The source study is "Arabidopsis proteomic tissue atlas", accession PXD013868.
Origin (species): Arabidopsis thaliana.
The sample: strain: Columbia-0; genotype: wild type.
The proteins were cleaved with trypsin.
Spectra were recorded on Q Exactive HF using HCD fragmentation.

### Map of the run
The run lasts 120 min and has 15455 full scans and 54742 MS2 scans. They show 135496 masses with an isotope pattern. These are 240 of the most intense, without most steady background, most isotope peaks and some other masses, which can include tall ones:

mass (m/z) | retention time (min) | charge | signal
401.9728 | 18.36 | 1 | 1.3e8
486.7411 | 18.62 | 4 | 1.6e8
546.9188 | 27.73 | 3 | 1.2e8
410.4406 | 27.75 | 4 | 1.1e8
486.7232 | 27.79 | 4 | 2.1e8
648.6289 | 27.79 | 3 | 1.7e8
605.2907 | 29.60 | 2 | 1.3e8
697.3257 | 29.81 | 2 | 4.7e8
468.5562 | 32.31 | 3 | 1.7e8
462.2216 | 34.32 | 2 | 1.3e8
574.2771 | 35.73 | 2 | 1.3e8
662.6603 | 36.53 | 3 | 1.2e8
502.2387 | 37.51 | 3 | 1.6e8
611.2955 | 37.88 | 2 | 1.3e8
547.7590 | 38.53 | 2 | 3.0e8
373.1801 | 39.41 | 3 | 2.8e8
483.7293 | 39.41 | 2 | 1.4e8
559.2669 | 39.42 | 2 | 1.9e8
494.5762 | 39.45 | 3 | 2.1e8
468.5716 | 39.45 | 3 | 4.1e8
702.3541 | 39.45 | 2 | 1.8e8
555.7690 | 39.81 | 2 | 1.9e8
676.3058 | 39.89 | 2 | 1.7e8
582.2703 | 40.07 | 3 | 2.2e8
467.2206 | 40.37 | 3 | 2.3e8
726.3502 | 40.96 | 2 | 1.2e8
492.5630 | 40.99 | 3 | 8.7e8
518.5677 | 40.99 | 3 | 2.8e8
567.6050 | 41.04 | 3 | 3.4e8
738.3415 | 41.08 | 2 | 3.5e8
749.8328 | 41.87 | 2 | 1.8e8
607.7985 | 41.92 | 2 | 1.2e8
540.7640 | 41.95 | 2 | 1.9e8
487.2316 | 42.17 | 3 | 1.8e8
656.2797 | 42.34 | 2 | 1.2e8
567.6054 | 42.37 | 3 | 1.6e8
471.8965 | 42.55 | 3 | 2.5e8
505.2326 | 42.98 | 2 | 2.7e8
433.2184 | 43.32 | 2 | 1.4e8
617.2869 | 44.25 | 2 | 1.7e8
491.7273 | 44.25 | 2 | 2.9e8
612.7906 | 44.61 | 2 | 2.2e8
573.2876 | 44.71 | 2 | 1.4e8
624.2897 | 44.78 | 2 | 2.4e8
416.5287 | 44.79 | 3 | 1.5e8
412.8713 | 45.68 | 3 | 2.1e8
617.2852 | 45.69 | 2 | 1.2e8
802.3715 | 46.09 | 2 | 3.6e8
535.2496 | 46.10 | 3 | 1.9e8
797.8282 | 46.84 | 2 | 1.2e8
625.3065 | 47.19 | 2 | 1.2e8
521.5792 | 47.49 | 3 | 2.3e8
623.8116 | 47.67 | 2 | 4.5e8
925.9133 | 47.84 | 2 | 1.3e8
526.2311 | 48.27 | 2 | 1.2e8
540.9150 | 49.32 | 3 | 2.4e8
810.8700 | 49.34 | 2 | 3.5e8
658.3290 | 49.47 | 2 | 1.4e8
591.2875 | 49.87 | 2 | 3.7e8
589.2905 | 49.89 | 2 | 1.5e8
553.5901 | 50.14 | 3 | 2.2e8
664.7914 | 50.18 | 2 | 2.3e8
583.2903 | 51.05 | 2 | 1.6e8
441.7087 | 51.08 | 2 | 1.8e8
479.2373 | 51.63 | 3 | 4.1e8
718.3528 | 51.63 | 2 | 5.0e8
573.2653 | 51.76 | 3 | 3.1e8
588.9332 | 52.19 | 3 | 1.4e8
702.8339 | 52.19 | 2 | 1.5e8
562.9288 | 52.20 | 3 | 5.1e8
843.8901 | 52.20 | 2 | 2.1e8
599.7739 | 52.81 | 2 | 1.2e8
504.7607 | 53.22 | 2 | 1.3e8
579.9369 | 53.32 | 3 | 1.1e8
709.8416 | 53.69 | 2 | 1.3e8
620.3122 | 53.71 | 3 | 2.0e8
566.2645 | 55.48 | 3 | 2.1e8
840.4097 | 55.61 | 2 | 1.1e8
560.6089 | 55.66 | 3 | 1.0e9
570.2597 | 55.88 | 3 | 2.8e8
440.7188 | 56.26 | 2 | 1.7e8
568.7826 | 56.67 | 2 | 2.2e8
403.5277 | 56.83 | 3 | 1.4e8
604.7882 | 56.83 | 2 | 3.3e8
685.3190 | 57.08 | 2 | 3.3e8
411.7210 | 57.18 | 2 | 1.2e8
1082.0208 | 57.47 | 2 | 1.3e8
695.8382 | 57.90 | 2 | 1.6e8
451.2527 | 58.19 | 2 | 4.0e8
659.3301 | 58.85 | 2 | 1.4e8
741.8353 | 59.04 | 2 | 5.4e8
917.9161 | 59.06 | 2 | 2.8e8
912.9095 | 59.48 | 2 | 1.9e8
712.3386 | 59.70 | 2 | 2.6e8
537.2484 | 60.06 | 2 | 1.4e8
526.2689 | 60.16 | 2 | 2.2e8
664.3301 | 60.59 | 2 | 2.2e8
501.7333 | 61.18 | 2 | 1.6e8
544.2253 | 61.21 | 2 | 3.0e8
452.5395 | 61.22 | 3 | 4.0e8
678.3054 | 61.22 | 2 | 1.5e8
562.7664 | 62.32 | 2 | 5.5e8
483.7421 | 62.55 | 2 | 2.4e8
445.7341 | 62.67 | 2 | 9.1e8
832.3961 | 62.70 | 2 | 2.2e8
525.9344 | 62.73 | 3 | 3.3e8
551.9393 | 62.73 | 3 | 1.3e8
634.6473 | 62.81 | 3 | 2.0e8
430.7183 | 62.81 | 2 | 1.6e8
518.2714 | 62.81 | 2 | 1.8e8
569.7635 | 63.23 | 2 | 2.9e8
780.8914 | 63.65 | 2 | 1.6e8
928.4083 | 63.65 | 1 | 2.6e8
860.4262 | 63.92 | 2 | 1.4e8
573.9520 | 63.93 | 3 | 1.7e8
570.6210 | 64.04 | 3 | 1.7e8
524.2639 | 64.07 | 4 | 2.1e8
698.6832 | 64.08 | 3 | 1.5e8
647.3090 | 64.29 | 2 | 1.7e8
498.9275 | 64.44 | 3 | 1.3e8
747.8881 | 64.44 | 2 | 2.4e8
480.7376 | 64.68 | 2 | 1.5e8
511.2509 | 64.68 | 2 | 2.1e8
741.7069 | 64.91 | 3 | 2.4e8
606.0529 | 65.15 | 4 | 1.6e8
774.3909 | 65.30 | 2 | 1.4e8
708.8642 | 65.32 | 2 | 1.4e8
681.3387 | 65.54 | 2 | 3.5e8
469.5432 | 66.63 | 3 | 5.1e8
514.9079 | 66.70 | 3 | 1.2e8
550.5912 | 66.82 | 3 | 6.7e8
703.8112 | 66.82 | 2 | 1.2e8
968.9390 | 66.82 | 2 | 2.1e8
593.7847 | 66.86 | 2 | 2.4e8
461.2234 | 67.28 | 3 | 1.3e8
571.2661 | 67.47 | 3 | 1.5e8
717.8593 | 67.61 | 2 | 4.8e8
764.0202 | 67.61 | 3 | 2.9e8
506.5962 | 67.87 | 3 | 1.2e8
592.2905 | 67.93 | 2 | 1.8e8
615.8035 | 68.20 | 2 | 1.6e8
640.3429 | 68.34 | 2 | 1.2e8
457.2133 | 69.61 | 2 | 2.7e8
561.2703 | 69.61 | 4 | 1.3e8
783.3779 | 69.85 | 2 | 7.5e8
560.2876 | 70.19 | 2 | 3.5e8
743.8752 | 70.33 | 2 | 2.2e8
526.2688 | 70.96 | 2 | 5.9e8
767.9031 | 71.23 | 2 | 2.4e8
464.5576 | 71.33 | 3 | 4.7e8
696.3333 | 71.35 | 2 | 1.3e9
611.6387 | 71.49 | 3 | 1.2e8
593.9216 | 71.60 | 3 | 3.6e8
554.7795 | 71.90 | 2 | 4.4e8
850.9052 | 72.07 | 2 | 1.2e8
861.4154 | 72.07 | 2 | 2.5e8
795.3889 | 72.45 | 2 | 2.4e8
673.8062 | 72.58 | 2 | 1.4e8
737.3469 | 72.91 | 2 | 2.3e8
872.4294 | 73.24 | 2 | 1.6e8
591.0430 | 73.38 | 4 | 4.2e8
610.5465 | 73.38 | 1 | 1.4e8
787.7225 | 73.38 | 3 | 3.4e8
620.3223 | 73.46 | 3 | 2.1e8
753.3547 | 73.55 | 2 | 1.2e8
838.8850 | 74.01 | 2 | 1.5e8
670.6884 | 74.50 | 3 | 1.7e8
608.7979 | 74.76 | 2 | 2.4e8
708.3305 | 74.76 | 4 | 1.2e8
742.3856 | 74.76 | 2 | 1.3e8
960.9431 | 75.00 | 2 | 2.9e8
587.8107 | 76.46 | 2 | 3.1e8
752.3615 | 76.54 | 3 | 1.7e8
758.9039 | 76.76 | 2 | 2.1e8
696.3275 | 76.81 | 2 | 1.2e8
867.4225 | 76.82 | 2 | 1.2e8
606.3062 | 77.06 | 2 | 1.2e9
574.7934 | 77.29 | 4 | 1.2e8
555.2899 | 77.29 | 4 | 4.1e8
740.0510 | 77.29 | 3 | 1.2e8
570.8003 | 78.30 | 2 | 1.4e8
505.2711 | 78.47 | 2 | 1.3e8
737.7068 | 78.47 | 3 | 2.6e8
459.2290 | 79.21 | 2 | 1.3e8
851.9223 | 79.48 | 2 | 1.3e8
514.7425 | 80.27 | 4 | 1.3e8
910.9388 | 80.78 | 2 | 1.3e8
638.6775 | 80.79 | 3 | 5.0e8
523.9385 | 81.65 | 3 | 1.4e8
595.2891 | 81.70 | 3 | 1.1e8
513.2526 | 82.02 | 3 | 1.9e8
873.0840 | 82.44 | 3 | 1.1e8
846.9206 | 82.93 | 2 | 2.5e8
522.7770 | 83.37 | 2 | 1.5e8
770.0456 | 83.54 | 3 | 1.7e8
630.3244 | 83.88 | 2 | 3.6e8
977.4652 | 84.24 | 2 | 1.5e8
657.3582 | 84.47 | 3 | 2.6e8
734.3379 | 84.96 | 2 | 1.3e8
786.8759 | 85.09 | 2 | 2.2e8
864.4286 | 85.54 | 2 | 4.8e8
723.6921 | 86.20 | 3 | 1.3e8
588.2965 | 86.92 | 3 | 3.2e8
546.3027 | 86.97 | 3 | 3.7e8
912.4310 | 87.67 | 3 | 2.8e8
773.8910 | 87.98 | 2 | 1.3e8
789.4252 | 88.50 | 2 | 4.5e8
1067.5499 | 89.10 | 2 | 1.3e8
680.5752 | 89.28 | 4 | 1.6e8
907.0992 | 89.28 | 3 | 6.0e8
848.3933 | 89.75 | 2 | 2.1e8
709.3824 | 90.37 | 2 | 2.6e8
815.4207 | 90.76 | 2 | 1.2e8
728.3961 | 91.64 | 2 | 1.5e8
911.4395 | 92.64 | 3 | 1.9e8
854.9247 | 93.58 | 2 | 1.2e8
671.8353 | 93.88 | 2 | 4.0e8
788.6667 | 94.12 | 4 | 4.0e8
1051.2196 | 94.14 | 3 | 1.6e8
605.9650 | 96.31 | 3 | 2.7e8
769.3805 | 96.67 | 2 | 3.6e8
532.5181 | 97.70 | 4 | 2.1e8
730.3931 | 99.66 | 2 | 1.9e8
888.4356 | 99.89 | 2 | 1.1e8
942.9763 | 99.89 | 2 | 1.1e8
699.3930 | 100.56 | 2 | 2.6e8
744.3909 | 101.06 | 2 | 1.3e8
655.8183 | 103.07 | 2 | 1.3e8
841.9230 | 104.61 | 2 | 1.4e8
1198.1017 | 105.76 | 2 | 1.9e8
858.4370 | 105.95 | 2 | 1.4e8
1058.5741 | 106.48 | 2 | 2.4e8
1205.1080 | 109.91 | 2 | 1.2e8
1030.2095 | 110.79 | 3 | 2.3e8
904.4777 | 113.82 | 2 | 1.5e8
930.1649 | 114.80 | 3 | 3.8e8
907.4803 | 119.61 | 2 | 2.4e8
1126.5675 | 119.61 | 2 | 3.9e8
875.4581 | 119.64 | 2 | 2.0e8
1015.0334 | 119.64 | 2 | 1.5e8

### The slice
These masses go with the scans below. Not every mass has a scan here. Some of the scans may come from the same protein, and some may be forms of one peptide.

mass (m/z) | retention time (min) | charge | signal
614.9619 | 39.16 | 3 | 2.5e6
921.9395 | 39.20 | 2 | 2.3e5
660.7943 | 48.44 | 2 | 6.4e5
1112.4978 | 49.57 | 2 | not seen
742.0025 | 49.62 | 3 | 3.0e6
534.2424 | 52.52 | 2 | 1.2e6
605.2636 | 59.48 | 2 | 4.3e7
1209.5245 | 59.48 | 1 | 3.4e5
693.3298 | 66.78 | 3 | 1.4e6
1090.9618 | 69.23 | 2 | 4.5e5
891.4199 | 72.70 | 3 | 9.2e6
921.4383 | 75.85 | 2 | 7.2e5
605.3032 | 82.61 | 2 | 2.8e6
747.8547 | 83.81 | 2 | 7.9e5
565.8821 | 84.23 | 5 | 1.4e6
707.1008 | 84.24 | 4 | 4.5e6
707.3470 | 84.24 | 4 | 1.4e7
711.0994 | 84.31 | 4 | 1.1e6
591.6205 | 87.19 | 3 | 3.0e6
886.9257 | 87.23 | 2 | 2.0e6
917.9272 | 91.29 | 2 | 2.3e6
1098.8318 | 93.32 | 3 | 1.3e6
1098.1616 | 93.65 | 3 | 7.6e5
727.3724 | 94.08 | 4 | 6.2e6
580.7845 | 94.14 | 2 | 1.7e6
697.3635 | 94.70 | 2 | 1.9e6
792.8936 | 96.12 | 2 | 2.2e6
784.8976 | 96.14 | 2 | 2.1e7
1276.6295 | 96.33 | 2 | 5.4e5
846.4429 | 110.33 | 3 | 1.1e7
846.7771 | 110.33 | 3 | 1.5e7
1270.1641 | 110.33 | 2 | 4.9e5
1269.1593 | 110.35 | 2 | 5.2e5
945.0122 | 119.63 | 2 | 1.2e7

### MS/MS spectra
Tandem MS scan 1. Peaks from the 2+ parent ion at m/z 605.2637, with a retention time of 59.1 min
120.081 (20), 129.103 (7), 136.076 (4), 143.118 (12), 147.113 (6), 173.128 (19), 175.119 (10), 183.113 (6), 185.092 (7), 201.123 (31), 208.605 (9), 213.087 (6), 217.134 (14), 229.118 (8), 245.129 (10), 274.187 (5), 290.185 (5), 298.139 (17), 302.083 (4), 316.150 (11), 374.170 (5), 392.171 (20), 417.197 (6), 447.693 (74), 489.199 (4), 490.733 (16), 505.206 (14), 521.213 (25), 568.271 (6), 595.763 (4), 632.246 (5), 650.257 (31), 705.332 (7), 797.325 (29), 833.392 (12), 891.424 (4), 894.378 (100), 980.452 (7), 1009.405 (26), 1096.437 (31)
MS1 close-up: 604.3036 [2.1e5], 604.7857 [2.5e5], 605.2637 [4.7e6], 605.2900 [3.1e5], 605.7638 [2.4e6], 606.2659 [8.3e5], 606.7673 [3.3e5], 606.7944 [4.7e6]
Explained peaks: y1+ +R (175.119) | y3+ +GC(cam) (392.171) | y4+ +E (521.213) | y5+ +E (650.257) | y6+ +F (797.325) | y7+ +P (894.378) | y7++ (447.693) | y8+ +D (1009.405) | y8++ (505.206) | y9+ +S (1096.437) | b2+ +IS (201.123) | b3+ +D (316.150) | y5-H2O+ (632.246) | b2-H2O+ (183.113) | b3-H2O+ (298.139) | a2+ (173.128) | int DP-CO (185.092) | int DP (213.087) | int PF-CO (217.134) | int PF (245.129) | int PFE (374.170) | int DPFE (489.199) | imm F (120.081)
Interpretation: ISDPFEEGC(cam)R
Chance of being right: 0.99

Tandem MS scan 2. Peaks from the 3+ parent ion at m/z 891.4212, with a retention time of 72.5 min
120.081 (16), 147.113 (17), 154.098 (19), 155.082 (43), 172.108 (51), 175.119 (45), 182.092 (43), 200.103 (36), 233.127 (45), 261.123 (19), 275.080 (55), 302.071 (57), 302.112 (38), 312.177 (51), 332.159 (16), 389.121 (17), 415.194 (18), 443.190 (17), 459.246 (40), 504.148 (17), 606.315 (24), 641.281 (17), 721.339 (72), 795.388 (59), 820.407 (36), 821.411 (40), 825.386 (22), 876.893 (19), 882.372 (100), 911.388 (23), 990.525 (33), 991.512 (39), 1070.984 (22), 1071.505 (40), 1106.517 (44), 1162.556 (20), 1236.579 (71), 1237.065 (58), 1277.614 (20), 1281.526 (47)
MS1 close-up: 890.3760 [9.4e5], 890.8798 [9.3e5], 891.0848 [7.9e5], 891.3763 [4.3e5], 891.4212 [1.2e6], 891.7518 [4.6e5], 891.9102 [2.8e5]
Explained peaks: y1+ +K (147.113) | y9+ (911.388) | y13+ (1281.526) | y13++ (641.281) | y17++ (876.893) | y21++ (1070.984) | y22++ +A (1106.517) | y24++ +PY (1236.579) | b2+ +QA (200.103) | b2-H2O+ (182.092) | b4-NH3+ (443.190) | a2+ (172.108) | int APY (332.159) | imm F (120.081)
Interpretation: QAPYAGAFLLKDDPSADSSSSTDAEK isolated at M+1
Chance of being right: 0.90

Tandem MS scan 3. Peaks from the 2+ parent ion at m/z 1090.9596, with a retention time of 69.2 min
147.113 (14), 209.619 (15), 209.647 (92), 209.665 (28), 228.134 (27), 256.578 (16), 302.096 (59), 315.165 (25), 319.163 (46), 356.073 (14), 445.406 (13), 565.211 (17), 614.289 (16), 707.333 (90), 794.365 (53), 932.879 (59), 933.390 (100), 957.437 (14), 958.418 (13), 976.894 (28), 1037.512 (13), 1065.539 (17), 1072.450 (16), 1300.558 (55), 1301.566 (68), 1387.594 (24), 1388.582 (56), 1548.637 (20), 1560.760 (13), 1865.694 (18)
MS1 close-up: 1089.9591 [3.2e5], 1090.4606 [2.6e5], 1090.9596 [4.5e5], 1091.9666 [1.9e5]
Explained peaks: y1+ +K (147.113) | y3+ +GD (319.163) | y6+ +PYQ (707.333) | y7+ +S (794.365) | y8+ +Y (957.437) | y9+ +D (1072.450) | y11+ +PM (1300.558) | y12+ +S (1387.594) | y16++ (932.879) | b2+ +LN (228.134) | b3+ +S (315.165) | b6-H2O+ (614.289) | b9-H2O+ (958.418) | int PGYC(cam)S (565.211) | y11+ isotope (1301.566)
Interpretation: LNSPGYC(cam)SPMDYSPYQGDK isolated at M+2
Chance of being right: 0.99

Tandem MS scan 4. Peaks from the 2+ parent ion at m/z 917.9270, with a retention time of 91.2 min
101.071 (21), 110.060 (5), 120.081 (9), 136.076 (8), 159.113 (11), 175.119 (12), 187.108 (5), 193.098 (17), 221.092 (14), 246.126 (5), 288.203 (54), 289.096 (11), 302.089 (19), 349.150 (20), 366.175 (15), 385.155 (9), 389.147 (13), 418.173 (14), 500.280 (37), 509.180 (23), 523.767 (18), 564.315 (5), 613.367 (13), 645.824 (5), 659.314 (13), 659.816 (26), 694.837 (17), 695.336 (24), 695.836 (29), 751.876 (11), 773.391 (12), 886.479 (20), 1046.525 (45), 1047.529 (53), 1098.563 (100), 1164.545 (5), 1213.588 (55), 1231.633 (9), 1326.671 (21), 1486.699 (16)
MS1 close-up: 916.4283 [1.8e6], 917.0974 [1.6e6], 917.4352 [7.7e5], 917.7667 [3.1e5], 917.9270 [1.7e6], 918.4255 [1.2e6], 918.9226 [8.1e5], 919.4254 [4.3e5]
Explained peaks: y1+ +R (175.119) | y2+ +I (288.203) | y4+ +PD (500.280) | y5+ +L (613.367) | y6+ +C(cam) (773.391) | y7+ +L (886.479) | y9+ +PD (1098.563) | y10+ +D (1213.588) | y11+ +I (1326.671) | y12+ +C(cam) (1486.699) | b2+ +GY (221.092) | b3+ +Q (349.150) | b4+ +C(cam) (509.180) | a2+ (193.098) | int QC(cam) (289.096) | int C(cam)ID (389.147) | imm Q (101.071) | imm Y (136.076)
Interpretation: GYQC(cam)IDPDLC(cam)LPDIR
Chance of being right: 0.99

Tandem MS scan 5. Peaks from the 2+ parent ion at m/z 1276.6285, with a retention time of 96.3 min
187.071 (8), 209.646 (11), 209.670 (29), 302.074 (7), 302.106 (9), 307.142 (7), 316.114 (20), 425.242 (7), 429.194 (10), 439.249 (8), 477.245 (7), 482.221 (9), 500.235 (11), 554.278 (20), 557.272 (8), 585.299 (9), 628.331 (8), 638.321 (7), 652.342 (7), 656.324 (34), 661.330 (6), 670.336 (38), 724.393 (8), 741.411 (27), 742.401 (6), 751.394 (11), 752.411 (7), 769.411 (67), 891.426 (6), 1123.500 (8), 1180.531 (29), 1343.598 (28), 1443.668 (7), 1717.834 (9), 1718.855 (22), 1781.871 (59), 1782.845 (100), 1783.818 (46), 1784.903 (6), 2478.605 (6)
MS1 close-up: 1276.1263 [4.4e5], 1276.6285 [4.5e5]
Explained peaks: y2+ +C(cam)K (307.142) | y4+ +GI (477.245) | y10+ (1123.500) | y11+ +G (1180.531) | y12+ +Y (1343.598) | y16+ (1781.871) | y16++ (891.426) | b5+ (500.235) | b7+ +LG (670.336) | b8+ +V (769.411) | y6-CH4SO+ (661.330) | b5-H2O+ (482.221) | b7-H2O+ (652.342) | b8-H2O+ (751.394) | a8+ (741.411) | int GEE (316.114) | int LGEE (429.194)
Interpretation: ALGEELGVPLEVYGPEATM(ox)TGIC(cam)K isolated at M+2
Chance of being right: 0.90

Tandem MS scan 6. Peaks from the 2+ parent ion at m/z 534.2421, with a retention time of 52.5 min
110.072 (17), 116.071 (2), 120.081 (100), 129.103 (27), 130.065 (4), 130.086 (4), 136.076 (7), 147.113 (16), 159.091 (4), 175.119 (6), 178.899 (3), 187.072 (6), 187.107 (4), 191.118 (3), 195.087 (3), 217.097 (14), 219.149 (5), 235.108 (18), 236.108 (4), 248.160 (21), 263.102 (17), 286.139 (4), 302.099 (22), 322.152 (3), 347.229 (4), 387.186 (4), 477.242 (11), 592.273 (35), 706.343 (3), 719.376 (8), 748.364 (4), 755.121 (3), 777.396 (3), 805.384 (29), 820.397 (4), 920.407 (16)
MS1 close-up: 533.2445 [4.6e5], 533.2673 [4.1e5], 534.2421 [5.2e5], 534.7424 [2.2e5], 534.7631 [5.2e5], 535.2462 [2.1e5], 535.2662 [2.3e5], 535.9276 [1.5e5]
Explained peaks: y1+ +K (147.113) | y4+ +GSW (477.242) | y5+ +N(deam) (592.273) | y7+ +GV (748.364) | y8+ +G (805.384) | y9+ +D (920.407) | b2+ +FD (263.102) | y1-H2O+ (129.103) | y1-NH3+ (130.086) | a2+ (235.108) | imm F (120.081) | imm W (159.091)
Interpretation: FDGGVN(deam)GSWK
Chance of being right: 0.99

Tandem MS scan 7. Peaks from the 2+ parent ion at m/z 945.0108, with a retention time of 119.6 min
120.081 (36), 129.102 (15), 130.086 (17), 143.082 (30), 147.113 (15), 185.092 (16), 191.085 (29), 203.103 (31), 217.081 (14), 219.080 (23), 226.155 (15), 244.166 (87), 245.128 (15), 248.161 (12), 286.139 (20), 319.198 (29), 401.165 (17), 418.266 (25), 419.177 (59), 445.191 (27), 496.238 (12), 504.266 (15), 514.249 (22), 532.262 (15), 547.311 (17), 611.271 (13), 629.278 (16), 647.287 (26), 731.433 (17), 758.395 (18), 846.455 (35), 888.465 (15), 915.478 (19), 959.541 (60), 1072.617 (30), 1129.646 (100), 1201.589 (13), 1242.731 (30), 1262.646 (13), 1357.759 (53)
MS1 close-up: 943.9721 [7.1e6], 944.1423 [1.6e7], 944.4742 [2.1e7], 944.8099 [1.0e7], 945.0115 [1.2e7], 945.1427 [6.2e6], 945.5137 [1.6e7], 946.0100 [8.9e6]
Explained peaks: y1+ +K (147.113) | y2+ +T (248.161) | y3+ +A (319.198) | y4+ +V (418.266) | y5+ +E (547.311) | y7+ +AL (731.433) | y8+ +D (846.455) | y9+ +L (959.541) | y10+ +I (1072.617) | y11+ +G (1129.646) | y12+ +L (1242.731) | y13+ +D (1357.759) | b2+ +TT (203.103) | b4+ +TD (419.177) | b5+ +I (532.262) | b6+ +D (647.287) | y1-H2O+ (129.102) | y1-NH3+ (130.086) | b2-H2O+ (185.092) | b3-H2O+ (286.139) | b4-H2O+ (401.165) | b5-H2O+ (514.249) | b6-H2O+ (629.278) | a5+ (504.266) | int TD (217.081) | int TDID (445.191)
Interpretation: TTTDIDLGILDALEVATK
Chance of being right: 0.99

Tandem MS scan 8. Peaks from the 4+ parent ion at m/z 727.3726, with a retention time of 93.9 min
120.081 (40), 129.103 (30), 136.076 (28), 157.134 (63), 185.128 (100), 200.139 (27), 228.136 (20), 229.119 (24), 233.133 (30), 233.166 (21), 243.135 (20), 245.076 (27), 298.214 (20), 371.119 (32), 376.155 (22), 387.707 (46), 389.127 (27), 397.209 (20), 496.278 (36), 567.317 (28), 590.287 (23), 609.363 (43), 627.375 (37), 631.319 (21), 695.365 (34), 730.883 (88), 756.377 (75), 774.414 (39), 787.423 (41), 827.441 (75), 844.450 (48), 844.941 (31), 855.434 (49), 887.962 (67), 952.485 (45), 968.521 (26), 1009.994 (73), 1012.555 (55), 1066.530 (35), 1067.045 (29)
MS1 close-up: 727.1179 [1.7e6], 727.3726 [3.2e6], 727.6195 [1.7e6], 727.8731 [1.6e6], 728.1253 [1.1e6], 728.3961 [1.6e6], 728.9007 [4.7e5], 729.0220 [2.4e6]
Explained peaks: y5+ (631.319) | y7+ +PV (827.441) | y9+ +GK (1012.555) | y12++ +DYV (695.365) | y13++ +A (730.883) | y14++ +L (787.423) | y15++ +N (844.450) | y16++ +S (887.962) | y17++ +E (952.485) | y18++ +D (1009.994) | y19++ +I (1066.530) | b2+ +IA (185.128) | b3+ +I (298.214) | b6+ +ETV (627.375) | b7+ +M(ox) (774.414) | y1-H2O+ (129.103) | b6-H2O+ (609.363) | a2+ (157.134) | int NL-CO (200.139) | int NL (228.136) | int ID (229.119) | int IE (243.135) | int DE (245.076) | int M(ox)ID (376.155) | imm F (120.081) | imm Y (136.076)
Interpretation: IAIETVM(ox)IDESNLADYVGKPVFHAEK isolated at M+1
Chance of being right: 0.99

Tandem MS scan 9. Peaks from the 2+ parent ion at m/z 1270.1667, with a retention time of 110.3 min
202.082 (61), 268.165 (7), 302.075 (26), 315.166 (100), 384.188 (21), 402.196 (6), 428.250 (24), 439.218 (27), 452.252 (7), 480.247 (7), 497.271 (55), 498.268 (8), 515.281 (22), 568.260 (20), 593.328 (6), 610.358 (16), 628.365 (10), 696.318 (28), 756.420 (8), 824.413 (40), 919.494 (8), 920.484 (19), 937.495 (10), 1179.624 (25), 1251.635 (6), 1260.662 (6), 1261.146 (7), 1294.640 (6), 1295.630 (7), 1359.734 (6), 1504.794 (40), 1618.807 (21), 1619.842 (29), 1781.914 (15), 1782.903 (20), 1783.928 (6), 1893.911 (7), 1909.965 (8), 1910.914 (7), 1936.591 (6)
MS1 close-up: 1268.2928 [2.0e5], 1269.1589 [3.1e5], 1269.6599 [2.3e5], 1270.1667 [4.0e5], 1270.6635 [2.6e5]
Explained peaks: y3+ +YEK (439.218) | y4+ +E (568.260) | y5+ +Q (696.318) | y6+ +K (824.413) | y7+ +I (937.495) | y9+ +EI (1179.624) | y10+ +D (1294.640) | y12+ +PI (1504.794) | y14+ +YN (1781.914) | y15+ +Q (1909.965) | b2+ +SN (202.082) | b3+ +L (315.166) | b4+ +L (428.250) | b5+ +S (515.281) | b6+ +I (628.365) | b7+ +Q (756.420) | b8+ +Y (919.494) | b5-H2O+ (497.271) | b6-H2O+ (610.358) | y14+ isotope (1782.903)
Interpretation: SNLLSIQYNPIDEIIKQEYEK isolated at M+2
Chance of being right: 0.98

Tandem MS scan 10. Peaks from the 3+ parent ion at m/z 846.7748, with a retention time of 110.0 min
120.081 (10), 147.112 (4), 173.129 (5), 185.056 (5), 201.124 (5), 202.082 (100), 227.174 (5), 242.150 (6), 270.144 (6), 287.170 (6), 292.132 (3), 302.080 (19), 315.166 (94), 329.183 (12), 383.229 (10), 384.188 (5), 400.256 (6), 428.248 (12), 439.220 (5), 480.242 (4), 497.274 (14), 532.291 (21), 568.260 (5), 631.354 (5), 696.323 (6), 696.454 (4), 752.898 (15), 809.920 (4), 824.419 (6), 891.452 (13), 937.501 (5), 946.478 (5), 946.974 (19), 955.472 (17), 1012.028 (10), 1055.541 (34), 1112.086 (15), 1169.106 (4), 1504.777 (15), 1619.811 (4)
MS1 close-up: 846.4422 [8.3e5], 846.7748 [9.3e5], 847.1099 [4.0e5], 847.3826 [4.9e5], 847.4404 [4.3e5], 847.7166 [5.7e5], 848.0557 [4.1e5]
Explained peaks: y1+ +K (147.112) | y3+ +YE (439.220) | y4+ +E (568.260) | y5+ +Q (696.323) | y6+ +K (824.419) | y7+ +I (937.501) | y12+ (1504.777) | y12++ (752.898) | y13++ +N (809.920) | y14++ +Y (891.452) | y15++ +Q (955.472) | y16++ +I (1012.028) | y17++ +S (1055.541) | y18++ +L (1112.086) | b2+ +SN (202.082) | b3+ +L (315.166) | b4+ +L (428.248) | y15-H2O++ (946.478) | y15-NH3++ (946.974) | b2-NH3+ (185.056) | b5-H2O+ (497.274) | a3+ (287.170) | a4+ (400.256) | int LS-CO (173.129) | int LS (201.124) | int LL (227.174) | int IQ (242.150) | int SIQ (329.183)
Interpretation: SNLLSIQYNPIDEIIKQEYEK isolated at M+1
Chance of being right: 0.99

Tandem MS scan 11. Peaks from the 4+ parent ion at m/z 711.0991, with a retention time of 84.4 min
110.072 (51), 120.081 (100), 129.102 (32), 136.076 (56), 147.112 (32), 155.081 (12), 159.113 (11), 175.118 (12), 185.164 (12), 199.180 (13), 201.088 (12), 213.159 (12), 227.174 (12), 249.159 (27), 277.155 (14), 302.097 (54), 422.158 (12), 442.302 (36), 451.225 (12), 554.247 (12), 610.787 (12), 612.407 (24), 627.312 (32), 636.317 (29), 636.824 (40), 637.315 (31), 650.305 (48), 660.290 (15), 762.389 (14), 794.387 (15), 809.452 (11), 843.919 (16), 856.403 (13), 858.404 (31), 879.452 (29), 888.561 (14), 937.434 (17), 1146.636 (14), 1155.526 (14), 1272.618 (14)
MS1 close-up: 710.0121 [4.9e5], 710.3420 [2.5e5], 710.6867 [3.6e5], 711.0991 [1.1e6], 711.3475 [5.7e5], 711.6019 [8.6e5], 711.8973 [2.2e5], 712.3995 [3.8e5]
Explained peaks: y1+ +K (147.112) | y5+ (627.312) | y14++ (794.387) | y15++ +V (843.919) | y16++ +A (879.452) | b2+ +EA (201.088) | b4+ +IH (451.225) | b9+ (937.434) | b11+ +FA (1155.526) | y1-H2O+ (129.102) | y14-CH4SO++ (762.389) | imm H (110.072) | imm F (120.081) | imm Y (136.076)
Interpretation: EAIHATEQGFAVGM(ox)HAALHINPYYGK
Chance of being right: 0.90

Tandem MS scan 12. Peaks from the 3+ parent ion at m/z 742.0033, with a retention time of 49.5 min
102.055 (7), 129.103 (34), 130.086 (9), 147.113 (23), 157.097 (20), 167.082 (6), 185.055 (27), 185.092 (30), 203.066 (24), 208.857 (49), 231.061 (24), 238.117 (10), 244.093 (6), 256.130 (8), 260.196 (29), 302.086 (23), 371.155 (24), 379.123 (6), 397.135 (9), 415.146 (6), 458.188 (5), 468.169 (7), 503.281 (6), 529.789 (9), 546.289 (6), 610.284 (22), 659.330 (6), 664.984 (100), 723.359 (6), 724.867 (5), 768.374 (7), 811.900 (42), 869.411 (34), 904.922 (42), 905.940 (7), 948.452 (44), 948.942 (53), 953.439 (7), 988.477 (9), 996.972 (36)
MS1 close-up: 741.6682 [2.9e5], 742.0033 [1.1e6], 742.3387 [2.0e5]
Explained peaks: y1+ +K (147.113) | y2+ +L (260.196) | y4+ +NE (503.281) | y9++ (529.789) | y13++ (724.867) | y14++ +S (768.374) | y15++ +S (811.900) | y16++ +D (869.411) | y17++ +A (904.922) | y18++ +S (948.452) | y19++ +P (996.972) | y19+++ (664.984) | b2+ +DD (231.061) | b4+ +PS (415.146) | y1-H2O+ (129.103) | y1-NH3+ (130.086) | b4-H2O+ (397.135) | b5-H2O+ (468.169) | a2+ (203.066) | int PS-CO (157.097) | int PS-H2O (167.082) | int PS (185.092) | int PSA-H2O (238.117) | int NE (244.093) | int PSA (256.130) | int DPSA (371.155) | int PSADS (458.188) | imm E (102.055)
Interpretation: DDPSADSSSSTDAEKNINELK isolated at M+1
Chance of being right: 0.99

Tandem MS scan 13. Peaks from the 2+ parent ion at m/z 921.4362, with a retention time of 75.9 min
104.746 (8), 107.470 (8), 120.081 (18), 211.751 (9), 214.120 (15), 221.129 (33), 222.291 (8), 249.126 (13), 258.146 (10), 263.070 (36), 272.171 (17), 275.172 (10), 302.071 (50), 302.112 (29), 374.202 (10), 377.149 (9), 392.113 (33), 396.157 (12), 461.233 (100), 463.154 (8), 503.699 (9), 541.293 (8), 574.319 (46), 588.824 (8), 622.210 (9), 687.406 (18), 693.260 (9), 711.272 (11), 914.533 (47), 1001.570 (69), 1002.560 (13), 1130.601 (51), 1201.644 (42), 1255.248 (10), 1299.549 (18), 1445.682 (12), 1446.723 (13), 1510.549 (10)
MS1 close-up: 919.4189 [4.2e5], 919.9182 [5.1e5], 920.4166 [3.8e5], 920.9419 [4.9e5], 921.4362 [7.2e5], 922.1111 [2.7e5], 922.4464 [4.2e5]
Explained peaks: y2+ +QK (275.172) | y4+ +GE (461.233) | y5+ +L (574.319) | y6+ +L (687.406) | y9+ +GGL (914.533) | y10+ +S (1001.570) | y11+ +E (1130.601) | y12+ +A (1201.644) | b2+ +TF (249.126) | b3+ +M(ox) (396.157) | b6+ +DEA (711.272) | y2-NH3+ (258.146) | b5-H2O+ (622.210) | b6-H2O+ (693.260) | a2+ (221.129) | int M(ox)D (263.070) | int M(ox)DE (392.113) | imm F (120.081)
Interpretation: TFM(ox)DEAESGGLLLGEQK isolated at M+1
Chance of being right: 0.99

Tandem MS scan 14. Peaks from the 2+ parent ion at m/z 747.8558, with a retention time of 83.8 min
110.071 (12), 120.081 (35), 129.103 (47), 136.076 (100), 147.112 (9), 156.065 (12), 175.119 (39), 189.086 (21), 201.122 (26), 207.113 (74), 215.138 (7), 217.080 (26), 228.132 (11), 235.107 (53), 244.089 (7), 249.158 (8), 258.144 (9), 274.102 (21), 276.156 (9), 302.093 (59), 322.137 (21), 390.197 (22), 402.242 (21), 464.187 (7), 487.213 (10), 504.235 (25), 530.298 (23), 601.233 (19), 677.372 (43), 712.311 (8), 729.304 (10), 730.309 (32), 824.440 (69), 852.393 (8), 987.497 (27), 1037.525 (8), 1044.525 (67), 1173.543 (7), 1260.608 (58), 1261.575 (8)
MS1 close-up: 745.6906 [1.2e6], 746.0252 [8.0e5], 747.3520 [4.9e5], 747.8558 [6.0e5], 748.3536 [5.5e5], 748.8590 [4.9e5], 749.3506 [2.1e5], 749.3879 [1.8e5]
Explained peaks: y1+ +R (175.119) | y3+ +NI (402.242) | y4+ +Q (530.298) | y5+ +F (677.372) | y6+ +F (824.440) | y7+ +Y (987.497) | y8+ +G (1044.525) | y10+ +SE (1260.608) | b2+ +YA (235.107) | b3+ +S (322.137) | a2+ (207.113) | int SE-CO (189.086) | int SE (217.080) | int NI (228.132) | int SEG (274.102) | imm F (120.081) | imm Y (136.076)
Interpretation: YASEGYFFQNIR
Chance of being right: 0.99

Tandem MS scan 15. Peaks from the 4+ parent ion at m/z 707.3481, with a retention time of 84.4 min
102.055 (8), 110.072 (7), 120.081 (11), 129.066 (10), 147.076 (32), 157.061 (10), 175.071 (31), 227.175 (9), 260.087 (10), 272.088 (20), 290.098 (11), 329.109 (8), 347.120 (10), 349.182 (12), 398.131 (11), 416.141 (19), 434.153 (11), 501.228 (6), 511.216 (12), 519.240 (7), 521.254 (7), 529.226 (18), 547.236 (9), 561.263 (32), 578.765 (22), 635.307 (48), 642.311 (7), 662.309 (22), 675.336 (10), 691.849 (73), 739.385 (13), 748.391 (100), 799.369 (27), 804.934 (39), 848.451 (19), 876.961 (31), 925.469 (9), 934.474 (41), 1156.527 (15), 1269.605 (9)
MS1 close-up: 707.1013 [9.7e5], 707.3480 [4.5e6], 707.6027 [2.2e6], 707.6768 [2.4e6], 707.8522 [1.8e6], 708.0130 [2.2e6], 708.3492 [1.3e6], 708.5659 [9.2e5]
Explained peaks: no ion series assigned
Interpretation: unidentified

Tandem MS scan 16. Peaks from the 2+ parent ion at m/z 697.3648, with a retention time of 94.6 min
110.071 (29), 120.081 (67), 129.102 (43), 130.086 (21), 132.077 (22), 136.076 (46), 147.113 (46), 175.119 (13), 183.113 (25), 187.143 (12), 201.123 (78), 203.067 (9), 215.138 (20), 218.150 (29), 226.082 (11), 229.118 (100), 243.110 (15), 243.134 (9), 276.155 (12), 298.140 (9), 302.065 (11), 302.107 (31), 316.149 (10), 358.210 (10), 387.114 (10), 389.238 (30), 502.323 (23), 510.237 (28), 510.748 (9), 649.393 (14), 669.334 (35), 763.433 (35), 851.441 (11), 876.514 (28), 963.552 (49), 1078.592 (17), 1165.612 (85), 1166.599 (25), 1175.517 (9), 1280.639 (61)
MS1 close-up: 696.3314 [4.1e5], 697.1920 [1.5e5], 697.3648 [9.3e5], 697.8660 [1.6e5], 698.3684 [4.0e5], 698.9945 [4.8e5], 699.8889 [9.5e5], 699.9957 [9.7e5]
Explained peaks: y1+ +K (147.113) | y2+ +E (276.155) | y3+ +L (389.238) | y4+ +L (502.323) | y5+ +F (649.393) | y6+ +N (763.433) | y7+ +L (876.514) | y8+ +S (963.552) | y9+ +D (1078.592) | y10+ +S (1165.612) | y11+ +D (1280.639) | b2+ +ID (229.118) | b3+ +S (316.149) | y1-H2O+ (129.102) | y1-NH3+ (130.086) | b3-H2O+ (298.140) | a2+ (201.123) | int DS (203.067) | int LE-CO (215.138) | int LE (243.134) | imm F (120.081)
Interpretation: IDSDSLNFLLEK
Chance of being right: 0.99

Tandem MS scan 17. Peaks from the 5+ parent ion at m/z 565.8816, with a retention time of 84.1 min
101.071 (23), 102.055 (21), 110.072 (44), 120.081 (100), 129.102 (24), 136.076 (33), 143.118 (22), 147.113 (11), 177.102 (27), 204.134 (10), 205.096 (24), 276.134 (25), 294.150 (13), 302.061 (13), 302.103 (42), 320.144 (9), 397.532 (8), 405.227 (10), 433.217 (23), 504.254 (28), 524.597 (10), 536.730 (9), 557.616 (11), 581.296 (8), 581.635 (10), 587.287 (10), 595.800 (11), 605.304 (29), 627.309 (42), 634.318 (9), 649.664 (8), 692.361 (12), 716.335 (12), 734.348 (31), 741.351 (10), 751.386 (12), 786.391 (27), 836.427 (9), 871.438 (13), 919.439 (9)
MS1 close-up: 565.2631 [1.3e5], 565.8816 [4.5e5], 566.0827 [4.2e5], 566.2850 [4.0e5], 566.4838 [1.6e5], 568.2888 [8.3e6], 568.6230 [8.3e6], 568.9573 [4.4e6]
Relative to scan 11, the neutral mass is about 16.00 Da lighter. Shared peaks include that scan's y1+ and y5+. Moved by the same mass, divided by the ion's charge: that scan's y14++ to 786.391, y16++ to 871.438.
Explained peaks: y1+ +K (147.113) | y2+ +G (204.134) | y5+ +PYY (627.309) | y6+ +N (741.351) | y12++ (692.361) | y14++ +GM (786.391) | y14+++ (524.597) | y15+++ +V (557.616) | y16++ +A (871.438) | y16+++ (581.296) | y1-H2O+ (129.102) | b4-H2O+ (433.217) | b5-H2O+ (504.254) | b6-H2O+ (605.304) | b7-H2O+ (734.348) | b9-H2O+ (919.439) | a1+ (102.055) | int GF-CO (177.102) | int GF (205.096) | int GFA (276.134) | imm Q (101.071) | imm H (110.072) | imm F (120.081) | imm Y (136.076) | y16+++ isotope (581.635)
Interpretation: EAIHATEQGFAVGMHAALHINPYYGK
Chance of being right: 0.90

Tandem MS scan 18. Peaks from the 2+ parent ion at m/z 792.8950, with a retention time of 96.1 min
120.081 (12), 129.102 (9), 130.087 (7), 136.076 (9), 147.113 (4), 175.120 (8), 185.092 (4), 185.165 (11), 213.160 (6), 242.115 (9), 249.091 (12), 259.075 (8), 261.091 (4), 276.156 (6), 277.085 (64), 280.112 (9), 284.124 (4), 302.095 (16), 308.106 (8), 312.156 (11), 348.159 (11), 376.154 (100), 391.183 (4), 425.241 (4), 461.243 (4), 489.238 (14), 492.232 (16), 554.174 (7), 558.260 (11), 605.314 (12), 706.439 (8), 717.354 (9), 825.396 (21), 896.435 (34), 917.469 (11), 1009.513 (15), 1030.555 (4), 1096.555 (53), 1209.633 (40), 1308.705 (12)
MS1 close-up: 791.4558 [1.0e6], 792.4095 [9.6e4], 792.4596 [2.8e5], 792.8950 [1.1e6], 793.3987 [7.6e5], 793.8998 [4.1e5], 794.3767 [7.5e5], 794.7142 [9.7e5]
Explained peaks: y1+ +K (147.113) | y2+ +E (276.156) | y3+ +D (391.183) | y4+ +T (492.232) | y5+ +I (605.314) | y7+ +GY (825.396) | y8+ +A (896.435) | y9+ +I (1009.513) | y10+ +S (1096.555) | y11+ +I (1209.633) | y12+ +V (1308.705) | b2+ +M(ox)E (277.085) | b3+ +V (376.154) | b4+ +I (489.238) | y1-H2O+ (129.102) | y1-NH3+ (130.087) | b2-H2O+ (259.075) | b3-CH4SO+ (312.156) | b4-CH4SO+ (425.241) | b5-H2O+ (558.260) | a2+ (249.091) | a3+ (348.159) | a4+ (461.243) | int VI-CO (185.165) | int VI (213.160) | imm Y (136.076)
Interpretation: M(ox)EVISIAGYITDEK
Chance of being right: 0.99

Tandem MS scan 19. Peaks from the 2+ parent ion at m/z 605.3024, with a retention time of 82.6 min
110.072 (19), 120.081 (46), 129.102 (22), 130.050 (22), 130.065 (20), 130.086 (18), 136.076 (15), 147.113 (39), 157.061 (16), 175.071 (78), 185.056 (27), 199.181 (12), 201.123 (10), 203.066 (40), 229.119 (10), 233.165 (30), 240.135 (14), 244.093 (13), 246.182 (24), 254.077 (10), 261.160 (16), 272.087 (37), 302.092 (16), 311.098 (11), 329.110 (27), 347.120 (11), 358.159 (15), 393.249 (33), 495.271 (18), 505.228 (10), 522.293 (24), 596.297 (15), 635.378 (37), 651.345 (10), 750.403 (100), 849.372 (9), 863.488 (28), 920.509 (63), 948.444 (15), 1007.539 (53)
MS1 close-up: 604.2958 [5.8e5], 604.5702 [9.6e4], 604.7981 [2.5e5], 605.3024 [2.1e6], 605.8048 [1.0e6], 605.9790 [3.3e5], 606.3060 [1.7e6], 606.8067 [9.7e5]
Explained peaks: y1+ +K (147.113) | y2+ +V (246.182) | y3+ +F (393.249) | y4+ +E (522.293) | y5+ +L (635.378) | y6+ +D (750.403) | y7+ +L (863.488) | y8+ +G (920.509) | y9+ +S (1007.539) | b2+ +DS (203.066) | b4+ +SG (347.120) | y1-H2O+ (129.102) | y1-NH3+ (130.086) | y9-H2O++ (495.271) | b2-H2O+ (185.056) | b3-H2O+ (272.087) | b4-H2O+ (329.110) | a2+ (175.071) | precursor-H2O++ (596.297) | int LD-CO (201.123) | int LD (229.119) | int DLE (358.159) | int DLEF (505.228) | imm F (120.081)
Interpretation: DSSGLDLEFVK
Chance of being right: 0.99

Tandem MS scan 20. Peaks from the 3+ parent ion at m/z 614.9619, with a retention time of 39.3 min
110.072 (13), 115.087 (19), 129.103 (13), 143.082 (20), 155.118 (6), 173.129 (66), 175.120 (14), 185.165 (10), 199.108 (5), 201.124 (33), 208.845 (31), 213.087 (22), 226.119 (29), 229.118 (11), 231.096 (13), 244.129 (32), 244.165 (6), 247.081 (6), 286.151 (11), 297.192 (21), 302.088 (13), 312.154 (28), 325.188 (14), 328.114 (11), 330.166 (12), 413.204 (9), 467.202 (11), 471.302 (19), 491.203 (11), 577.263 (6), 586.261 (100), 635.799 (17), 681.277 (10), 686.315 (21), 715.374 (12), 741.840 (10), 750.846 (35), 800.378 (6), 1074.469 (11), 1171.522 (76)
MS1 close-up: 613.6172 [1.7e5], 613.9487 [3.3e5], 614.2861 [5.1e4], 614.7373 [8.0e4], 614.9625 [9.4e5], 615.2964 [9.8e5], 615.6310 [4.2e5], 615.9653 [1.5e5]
Explained peaks: y2+ +PK (244.165) | y4+ +AR (471.302) | y6+ +ED (715.374) | y9+ +DDE (1074.469) | y10+ +P (1171.522) | y10++ (586.261) | y11++ +V (635.799) | y13++ +ET (750.846) | y14++ +V (800.378) | b2+ +AA (143.082) | b3+ +T (244.129) | y1-H2O+ (129.103) | y10-H2O++ (577.263) | y13-H2O++ (741.840) | b3-H2O+ (226.119) | b4-H2O+ (325.188) | a2+ (115.087) | int TV-CO (173.129) | int TV (201.124) | int PD (213.087) | int VE (229.118) | int ET (231.096) | int VPD (312.154) | int PDD (328.114) | int TVE (330.166) | int TVPD (413.204)
Interpretation: AATVETVPDDEEDARPK
Chance of being right: 0.99

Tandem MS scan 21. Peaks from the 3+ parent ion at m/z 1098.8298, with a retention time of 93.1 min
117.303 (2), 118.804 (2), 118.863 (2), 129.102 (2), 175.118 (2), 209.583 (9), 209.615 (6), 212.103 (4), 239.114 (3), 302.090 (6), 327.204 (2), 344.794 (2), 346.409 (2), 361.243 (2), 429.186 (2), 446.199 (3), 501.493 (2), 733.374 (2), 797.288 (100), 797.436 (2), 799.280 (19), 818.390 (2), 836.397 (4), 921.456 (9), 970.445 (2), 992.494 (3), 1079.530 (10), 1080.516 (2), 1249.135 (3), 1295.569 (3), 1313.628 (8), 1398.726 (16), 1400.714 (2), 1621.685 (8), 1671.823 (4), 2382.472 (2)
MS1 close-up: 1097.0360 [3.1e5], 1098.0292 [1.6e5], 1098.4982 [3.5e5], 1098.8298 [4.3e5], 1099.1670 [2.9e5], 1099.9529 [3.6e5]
Explained peaks: y1+ +R (175.118) | y6+ (733.374) | y8+ +ST (921.456) | y9+ +A (992.494) | y10+ +S (1079.530) | y12+ +SF (1313.628) | y15+ +PNF (1671.823) | y15++ (836.397) | b15+ (1621.685)
Interpretation: DSSLFTAEDHGSTC(cam)IPNFSFSASTSQETIR isolated at M+2
Chance of being right: 0.60
Other contenders: another sequence or form - 0.40

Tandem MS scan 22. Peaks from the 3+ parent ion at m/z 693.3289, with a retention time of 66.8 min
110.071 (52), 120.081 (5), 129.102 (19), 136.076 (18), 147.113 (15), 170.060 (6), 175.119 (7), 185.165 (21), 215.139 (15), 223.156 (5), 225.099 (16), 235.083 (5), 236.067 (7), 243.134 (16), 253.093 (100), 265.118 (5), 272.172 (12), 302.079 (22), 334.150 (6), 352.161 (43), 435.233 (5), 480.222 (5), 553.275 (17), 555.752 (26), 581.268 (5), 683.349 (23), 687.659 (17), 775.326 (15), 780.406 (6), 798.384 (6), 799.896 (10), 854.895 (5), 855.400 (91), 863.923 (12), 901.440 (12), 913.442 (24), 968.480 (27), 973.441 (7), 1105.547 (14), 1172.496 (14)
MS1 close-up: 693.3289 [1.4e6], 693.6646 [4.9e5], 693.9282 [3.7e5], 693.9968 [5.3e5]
Explained peaks: y1+ +R (175.119) | y2+ +P (272.172) | y3+ +Y (435.233) | y5+ +FT (683.349) | y6+ +D (798.384) | y7+ +G (855.400) | y8+ +I (968.480) | y9+ +H (1105.547) | y9++ (553.275) | y13++ (799.896) | y14++ +Q (863.923) | y15++ +V (913.442) | b2+ +DH (253.093) | b3+ +V (352.161) | b4+ +Q (480.222) | b5+ +T (581.268) | b8+ +YTQ (973.441) | b9++ +H (555.752) | y14-H2O++ (854.895) | b2-H2O+ (235.083) | b3-H2O+ (334.150) | a2+ (225.099) | precursor-NH3+++ (687.659) | int TY (265.118) | imm H (110.071) | imm F (120.081) | imm Y (136.076)
Interpretation: DHVQTYTQHIGDFTYPR
Chance of being right: 0.99

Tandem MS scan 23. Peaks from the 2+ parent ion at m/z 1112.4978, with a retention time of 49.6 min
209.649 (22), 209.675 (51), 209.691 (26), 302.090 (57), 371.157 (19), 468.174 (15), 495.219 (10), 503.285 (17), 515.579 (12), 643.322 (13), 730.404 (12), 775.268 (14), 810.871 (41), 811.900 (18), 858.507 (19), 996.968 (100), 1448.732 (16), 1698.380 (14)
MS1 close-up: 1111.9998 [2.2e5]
Explained peaks: y4+ (503.285) | y6+ +NI (730.404) | y7+ +K (858.507) | y13+ (1448.732) | y15++ +SS (811.900) | y19++ (996.968) | b8+ (775.268) | b5-H2O+ (468.174) | int DPSA (371.157)
Interpretation: DDPSADSSSSTDAEKNINELK isolated at M+1
Chance of being right: 0.90

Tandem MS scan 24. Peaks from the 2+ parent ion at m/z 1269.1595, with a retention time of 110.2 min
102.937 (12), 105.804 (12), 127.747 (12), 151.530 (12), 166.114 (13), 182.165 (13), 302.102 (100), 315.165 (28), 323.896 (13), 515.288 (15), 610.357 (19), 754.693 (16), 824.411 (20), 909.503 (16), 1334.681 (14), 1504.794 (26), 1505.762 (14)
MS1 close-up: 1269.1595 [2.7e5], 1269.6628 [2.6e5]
Explained peaks: y6+ (824.411) | y12+ (1504.794) | b3+ +SNL (315.165) | b5+ +LS (515.288) | b6-H2O+ (610.357)
Interpretation: SNLLSIQYNPIDEIIKQEYEK
Chance of being right: 0.60
Other contenders: another sequence or form - 0.40

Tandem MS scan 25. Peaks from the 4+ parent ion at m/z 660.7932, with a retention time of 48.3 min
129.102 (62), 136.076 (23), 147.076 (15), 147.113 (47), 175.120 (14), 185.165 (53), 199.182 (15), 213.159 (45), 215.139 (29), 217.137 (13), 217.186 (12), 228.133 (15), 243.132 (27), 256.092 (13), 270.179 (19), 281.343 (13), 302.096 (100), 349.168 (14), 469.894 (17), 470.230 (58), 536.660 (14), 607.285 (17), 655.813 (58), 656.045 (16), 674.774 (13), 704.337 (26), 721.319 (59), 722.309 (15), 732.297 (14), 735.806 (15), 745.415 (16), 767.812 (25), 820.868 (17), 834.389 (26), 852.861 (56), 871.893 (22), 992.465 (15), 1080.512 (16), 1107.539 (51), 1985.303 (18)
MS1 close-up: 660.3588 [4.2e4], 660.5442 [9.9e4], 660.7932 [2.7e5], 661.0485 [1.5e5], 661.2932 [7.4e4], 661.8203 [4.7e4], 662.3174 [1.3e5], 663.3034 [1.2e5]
Explained peaks: y1+ +K (147.113) | y3+ +SD (349.168) | y12++ (674.774) | y13++ +D (732.297) | y14++ +A (767.812) | y16++ +GL (852.861) | b6+ (721.319) | b7+ +L (834.389) | b9+ +TG (992.465) | y1-H2O+ (129.102) | y14-CH4SO++ (735.806) | y16-CH4SO++ (820.868) | precursor-H2O++++ (656.045)
Interpretation: KFESDNLTGLADNEGKDDM(ox)GHSDK isolated at M+1
Chance of being right: 0.90

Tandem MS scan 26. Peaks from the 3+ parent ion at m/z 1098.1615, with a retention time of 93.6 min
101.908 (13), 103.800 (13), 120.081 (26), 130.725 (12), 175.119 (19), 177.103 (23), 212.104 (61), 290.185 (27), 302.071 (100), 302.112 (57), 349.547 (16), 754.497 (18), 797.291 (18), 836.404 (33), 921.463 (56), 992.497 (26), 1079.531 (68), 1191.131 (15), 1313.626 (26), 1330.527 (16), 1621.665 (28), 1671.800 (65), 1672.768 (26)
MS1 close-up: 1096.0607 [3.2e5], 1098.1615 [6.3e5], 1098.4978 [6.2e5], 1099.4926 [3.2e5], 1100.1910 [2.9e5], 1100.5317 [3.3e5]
Explained peaks: y1+ +R (175.119) | y8+ (921.463) | y9+ +A (992.497) | y10+ +S (1079.531) | y12+ +SF (1313.626) | y15+ +PNF (1671.800) | y15++ (836.404) | b15+ (1621.665) | int PN (212.104) | imm F (120.081)
Interpretation: DSSLFTAEDHGSTC(cam)IPNFSFSASTSQETIR
Chance of being right: 0.60
Other contenders: another sequence or form - 0.40

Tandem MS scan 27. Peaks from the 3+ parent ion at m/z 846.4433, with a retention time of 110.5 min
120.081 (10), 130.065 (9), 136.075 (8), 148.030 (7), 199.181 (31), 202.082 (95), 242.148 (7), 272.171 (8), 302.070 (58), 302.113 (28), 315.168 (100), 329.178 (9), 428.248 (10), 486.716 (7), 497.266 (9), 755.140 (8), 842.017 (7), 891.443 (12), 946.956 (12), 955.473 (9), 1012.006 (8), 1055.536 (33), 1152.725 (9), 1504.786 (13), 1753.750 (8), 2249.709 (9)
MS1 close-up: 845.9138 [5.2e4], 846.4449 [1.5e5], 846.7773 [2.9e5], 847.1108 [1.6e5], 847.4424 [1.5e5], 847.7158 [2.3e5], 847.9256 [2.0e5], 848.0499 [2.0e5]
Explained peaks: y12+ (1504.786) | y14++ +YN (891.443) | y15++ +Q (955.473) | y16++ +I (1012.006) | y17++ +S (1055.536) | b2+ +SN (202.082) | b3+ +L (315.168) | b4+ +L (428.248) | y15-NH3++ (946.956) | b5-H2O+ (497.266) | int IQ (242.148) | imm Y (136.075)
Interpretation: SNLLSIQYNPIDEIIKQEYEK
Chance of being right: 0.90

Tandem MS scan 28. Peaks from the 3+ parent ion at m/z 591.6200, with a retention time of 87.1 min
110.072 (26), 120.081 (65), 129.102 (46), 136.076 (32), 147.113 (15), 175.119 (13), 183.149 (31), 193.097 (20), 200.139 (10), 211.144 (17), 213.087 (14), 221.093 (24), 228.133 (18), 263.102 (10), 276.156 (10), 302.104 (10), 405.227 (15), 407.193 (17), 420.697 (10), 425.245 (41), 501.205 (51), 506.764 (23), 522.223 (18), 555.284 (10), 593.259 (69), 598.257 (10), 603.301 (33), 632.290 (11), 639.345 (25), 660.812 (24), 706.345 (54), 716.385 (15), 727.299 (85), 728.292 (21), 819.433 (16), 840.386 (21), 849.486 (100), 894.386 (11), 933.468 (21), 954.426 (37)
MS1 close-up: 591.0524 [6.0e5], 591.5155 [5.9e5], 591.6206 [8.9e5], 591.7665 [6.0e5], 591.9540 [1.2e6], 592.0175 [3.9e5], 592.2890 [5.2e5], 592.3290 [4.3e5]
Explained peaks: y1+ +K (147.113) | y2+ +E (276.156) | y3+ +M (407.193) | y4+ +D (522.223) | y5+ +A (593.259) | y6+ +L (706.345) | y7+ +L (819.433) | y8+ +N (933.468) | b4+ (501.205) | b5+ +P (598.257) | b6+ +E (727.299) | b7+ +L (840.386) | b7++ (420.697) | b8+ +N (954.426) | y1-H2O+ (129.102)
Interpretation: NRDDPELNLLADMEK
Chance of being right: 0.99

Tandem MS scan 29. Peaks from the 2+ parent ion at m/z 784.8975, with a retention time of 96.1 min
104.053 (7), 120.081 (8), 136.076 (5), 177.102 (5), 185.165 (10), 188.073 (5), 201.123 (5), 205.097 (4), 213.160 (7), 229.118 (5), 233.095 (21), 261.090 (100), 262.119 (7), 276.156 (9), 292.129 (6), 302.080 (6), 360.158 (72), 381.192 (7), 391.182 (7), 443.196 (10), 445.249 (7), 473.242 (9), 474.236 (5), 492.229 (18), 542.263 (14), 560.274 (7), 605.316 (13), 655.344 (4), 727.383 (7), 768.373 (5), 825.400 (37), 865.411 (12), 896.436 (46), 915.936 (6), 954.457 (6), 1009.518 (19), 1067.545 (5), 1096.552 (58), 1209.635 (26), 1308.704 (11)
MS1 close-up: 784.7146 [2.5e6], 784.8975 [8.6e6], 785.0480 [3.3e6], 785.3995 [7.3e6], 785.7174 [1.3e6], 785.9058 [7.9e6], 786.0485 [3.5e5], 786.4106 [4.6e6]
Against scan 18, the neutral mass is about 15.99 Da lighter. Shared peaks include that scan's y4+, y5+, y7+, y8+, y9+, y10+, y11+ and y12+. Moved by the same mass: that scan's b2+ to 261.090, b3+ to 360.158, b4+ to 473.242.
Explained peaks: y2+ +EK (276.156) | y3+ +D (391.182) | y4+ +T (492.229) | y5+ +I (605.316) | y6+ +Y (768.373) | y7+ +G (825.400) | y8+ +A (896.436) | y9+ +I (1009.518) | y10+ +S (1096.552) | y11+ +I (1209.635) | y12+ +V (1308.704) | b2+ +ME (261.090) | b3+ +V (360.158) | b4+ +I (473.242) | b5+ +S (560.274) | b5-H2O+ (542.263) | b6-H2O+ (655.344) | a2+ (233.095) | a4+ (445.249) | int VI-CO (185.165) | int IS (201.123) | int VI (213.160) | int EV (229.118) | int AGY (292.129) | imm M (104.053) | imm Y (136.076)
Interpretation: MEVISIAGYITDEK
Chance of being right: 0.99

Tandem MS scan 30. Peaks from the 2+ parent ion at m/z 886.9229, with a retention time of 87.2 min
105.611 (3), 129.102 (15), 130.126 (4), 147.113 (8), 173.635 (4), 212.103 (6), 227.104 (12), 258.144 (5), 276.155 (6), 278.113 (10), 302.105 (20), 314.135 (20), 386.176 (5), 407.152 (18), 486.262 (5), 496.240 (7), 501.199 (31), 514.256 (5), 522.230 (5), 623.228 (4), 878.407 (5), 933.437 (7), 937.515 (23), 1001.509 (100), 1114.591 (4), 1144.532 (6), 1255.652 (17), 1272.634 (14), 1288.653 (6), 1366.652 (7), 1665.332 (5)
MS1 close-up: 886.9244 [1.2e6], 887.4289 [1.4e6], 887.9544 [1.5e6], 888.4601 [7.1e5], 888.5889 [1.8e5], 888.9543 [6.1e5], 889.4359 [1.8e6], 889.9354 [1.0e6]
The same neutral mass as scan 28, in a different charge state and at about the same time. Shared peaks include scan 28's b4+, y1+, y2+ and y4+.
Explained peaks: y1+ +K (147.113) | y2+ +E (276.155) | y4+ +DM (522.230) | y11+ (1272.634) | b3+ +NRD (386.176) | b4+ +D (501.199) | b12+ (1366.652) | y1-H2O+ (129.102) | y2-H2O+ (258.144) | precursor-NH3++ (878.407)
Interpretation: NRDDPELNLLADMEK
Chance of being right: 0.90

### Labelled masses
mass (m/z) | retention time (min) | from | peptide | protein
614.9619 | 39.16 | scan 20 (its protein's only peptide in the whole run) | AATVETVPDDEEDARPK | At3g46220 (rests on one peptide)
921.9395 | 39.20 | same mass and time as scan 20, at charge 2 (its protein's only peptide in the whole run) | AATVETVPDDEEDARPK | At3g46220 (rests on one peptide)
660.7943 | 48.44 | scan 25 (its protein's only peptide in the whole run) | KFESDNLTGLADNEGKDDM(ox)GHSDK isolated at M+1 | T22A6.30 (rests on one peptide)
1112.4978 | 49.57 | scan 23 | DDPSADSSSSTDAEKNINELK isolated at M+1 | LON1
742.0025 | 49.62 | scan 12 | DDPSADSSSSTDAEKNINELK isolated at M+1 | LON1
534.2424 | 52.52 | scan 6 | FDGGVN(deam)GSWK | TPR15 (A0A178VZX6)
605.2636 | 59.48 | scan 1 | ISDPFEEGC(cam)R | ALDH10A9
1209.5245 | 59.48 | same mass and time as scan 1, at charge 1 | ISDPFEEGC(cam)R | ALDH10A9
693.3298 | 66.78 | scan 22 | DHVQTYTQHIGDFTYPR | LON1
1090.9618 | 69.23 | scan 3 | LNSPGYC(cam)SPMDYSPYQGDK isolated at M+2 | TPR15 (A0A178VZX6)
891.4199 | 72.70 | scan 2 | QAPYAGAFLLKDDPSADSSSSTDAEK isolated at M+1 | LON1
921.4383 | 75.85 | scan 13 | TFM(ox)DEAESGGLLLGEQK isolated at M+1 | Transmembrane protein (A0A1I9LQC2)
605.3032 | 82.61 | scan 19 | DSSGLDLEFVK | Transmembrane protein (A0A1I9LQC2)
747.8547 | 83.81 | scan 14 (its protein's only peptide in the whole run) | YASEGYFFQNIR | hypothetical protein (A0A7G2F3S8) (rests on one peptide)
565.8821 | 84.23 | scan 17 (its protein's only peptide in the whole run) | EAIHATEQGFAVGMHAALHINPYYGK | DHDPS2 (rests on one peptide)
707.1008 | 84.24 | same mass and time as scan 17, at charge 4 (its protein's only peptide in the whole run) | EAIHATEQGFAVGMHAALHINPYYGK | DHDPS2 (rests on one peptide)
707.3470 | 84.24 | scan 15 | unknown | -
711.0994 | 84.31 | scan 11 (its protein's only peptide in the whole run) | EAIHATEQGFAVGM(ox)HAALHINPYYGK | DHDPS2 (rests on one peptide)
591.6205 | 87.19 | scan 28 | NRDDPELNLLADMEK | TPR15 (A0A178VZX6)
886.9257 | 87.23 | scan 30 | NRDDPELNLLADMEK | TPR15 (A0A178VZX6)
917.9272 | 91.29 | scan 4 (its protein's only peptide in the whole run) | GYQC(cam)IDPDLC(cam)LPDIR | DNA topoisomerase (A0A7G2EDP8) (rests on one peptide)
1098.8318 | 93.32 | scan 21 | DSSLFTAEDHGSTC(cam)IPNFSFSASTSQETIR isolated at M+2 (uncertain) | TPR15 (A0A178VZX6), if the peptide is right
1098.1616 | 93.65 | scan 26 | DSSLFTAEDHGSTC(cam)IPNFSFSASTSQETIR (uncertain) | TPR15 (A0A178VZX6), if the peptide is right
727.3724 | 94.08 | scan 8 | IAIETVM(ox)IDESNLADYVGKPVFHAEK isolated at M+1 | LON1
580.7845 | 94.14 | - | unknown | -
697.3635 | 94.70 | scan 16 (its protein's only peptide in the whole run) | IDSDSLNFLLEK | hypothetical protein (A0A7G2EIP8) (rests on one peptide)
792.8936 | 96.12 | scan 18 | M(ox)EVISIAGYITDEK | LON1
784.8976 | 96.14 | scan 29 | MEVISIAGYITDEK | LON1
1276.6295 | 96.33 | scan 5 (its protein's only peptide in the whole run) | ALGEELGVPLEVYGPEATM(ox)TGIC(cam)K isolated at M+2 | ACLA-3 (rests on one peptide)
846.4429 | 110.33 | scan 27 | SNLLSIQYNPIDEIIKQEYEK | Transmembrane protein (A0A1I9LQC2)
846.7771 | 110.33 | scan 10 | SNLLSIQYNPIDEIIKQEYEK isolated at M+1 | Transmembrane protein (A0A1I9LQC2)
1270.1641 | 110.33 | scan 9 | SNLLSIQYNPIDEIIKQEYEK isolated at M+2 | Transmembrane protein (A0A1I9LQC2)
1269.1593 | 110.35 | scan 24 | SNLLSIQYNPIDEIIKQEYEK (uncertain) | Transmembrane protein (A0A1I9LQC2), if the peptide is right
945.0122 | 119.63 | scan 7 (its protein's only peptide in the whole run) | TTTDIDLGILDALEVATK | T22A6.30 (rests on one peptide)

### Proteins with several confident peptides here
- Scans 2, 8, 12, 18, 22, 23 and 29: 5 peptides of Lon protease homolog 1, mitochondrial (LON1, P93655). These scans cover residues 136-167, 253-269, 594-607 and 722-747 of its 940 residues.
- Scans 3, 6, 28 and 30: 3 peptides of TPR15 (AXX17_At2g38790, A0A178VZX6). These scans cover residues 196-205, 245-259 and 416-434 of its 1108 residues. Scans 21 and 26 may belong here too.
- Scans 7 and 25: 2 peptides of Uncharacterized protein AT4g24200 (T22A6.30, Q9STX4). These scans cover residues 415-438 and 466-483 of its 1039 residues.
- Scans 9, 10, 13, 19 and 27: 3 peptides of Transmembrane protein (At3g28720, A0A1I9LQC2). These scans cover residues 222-242, 378-388 and 390-406 of its 736 residues. Scan 24 may belong here too.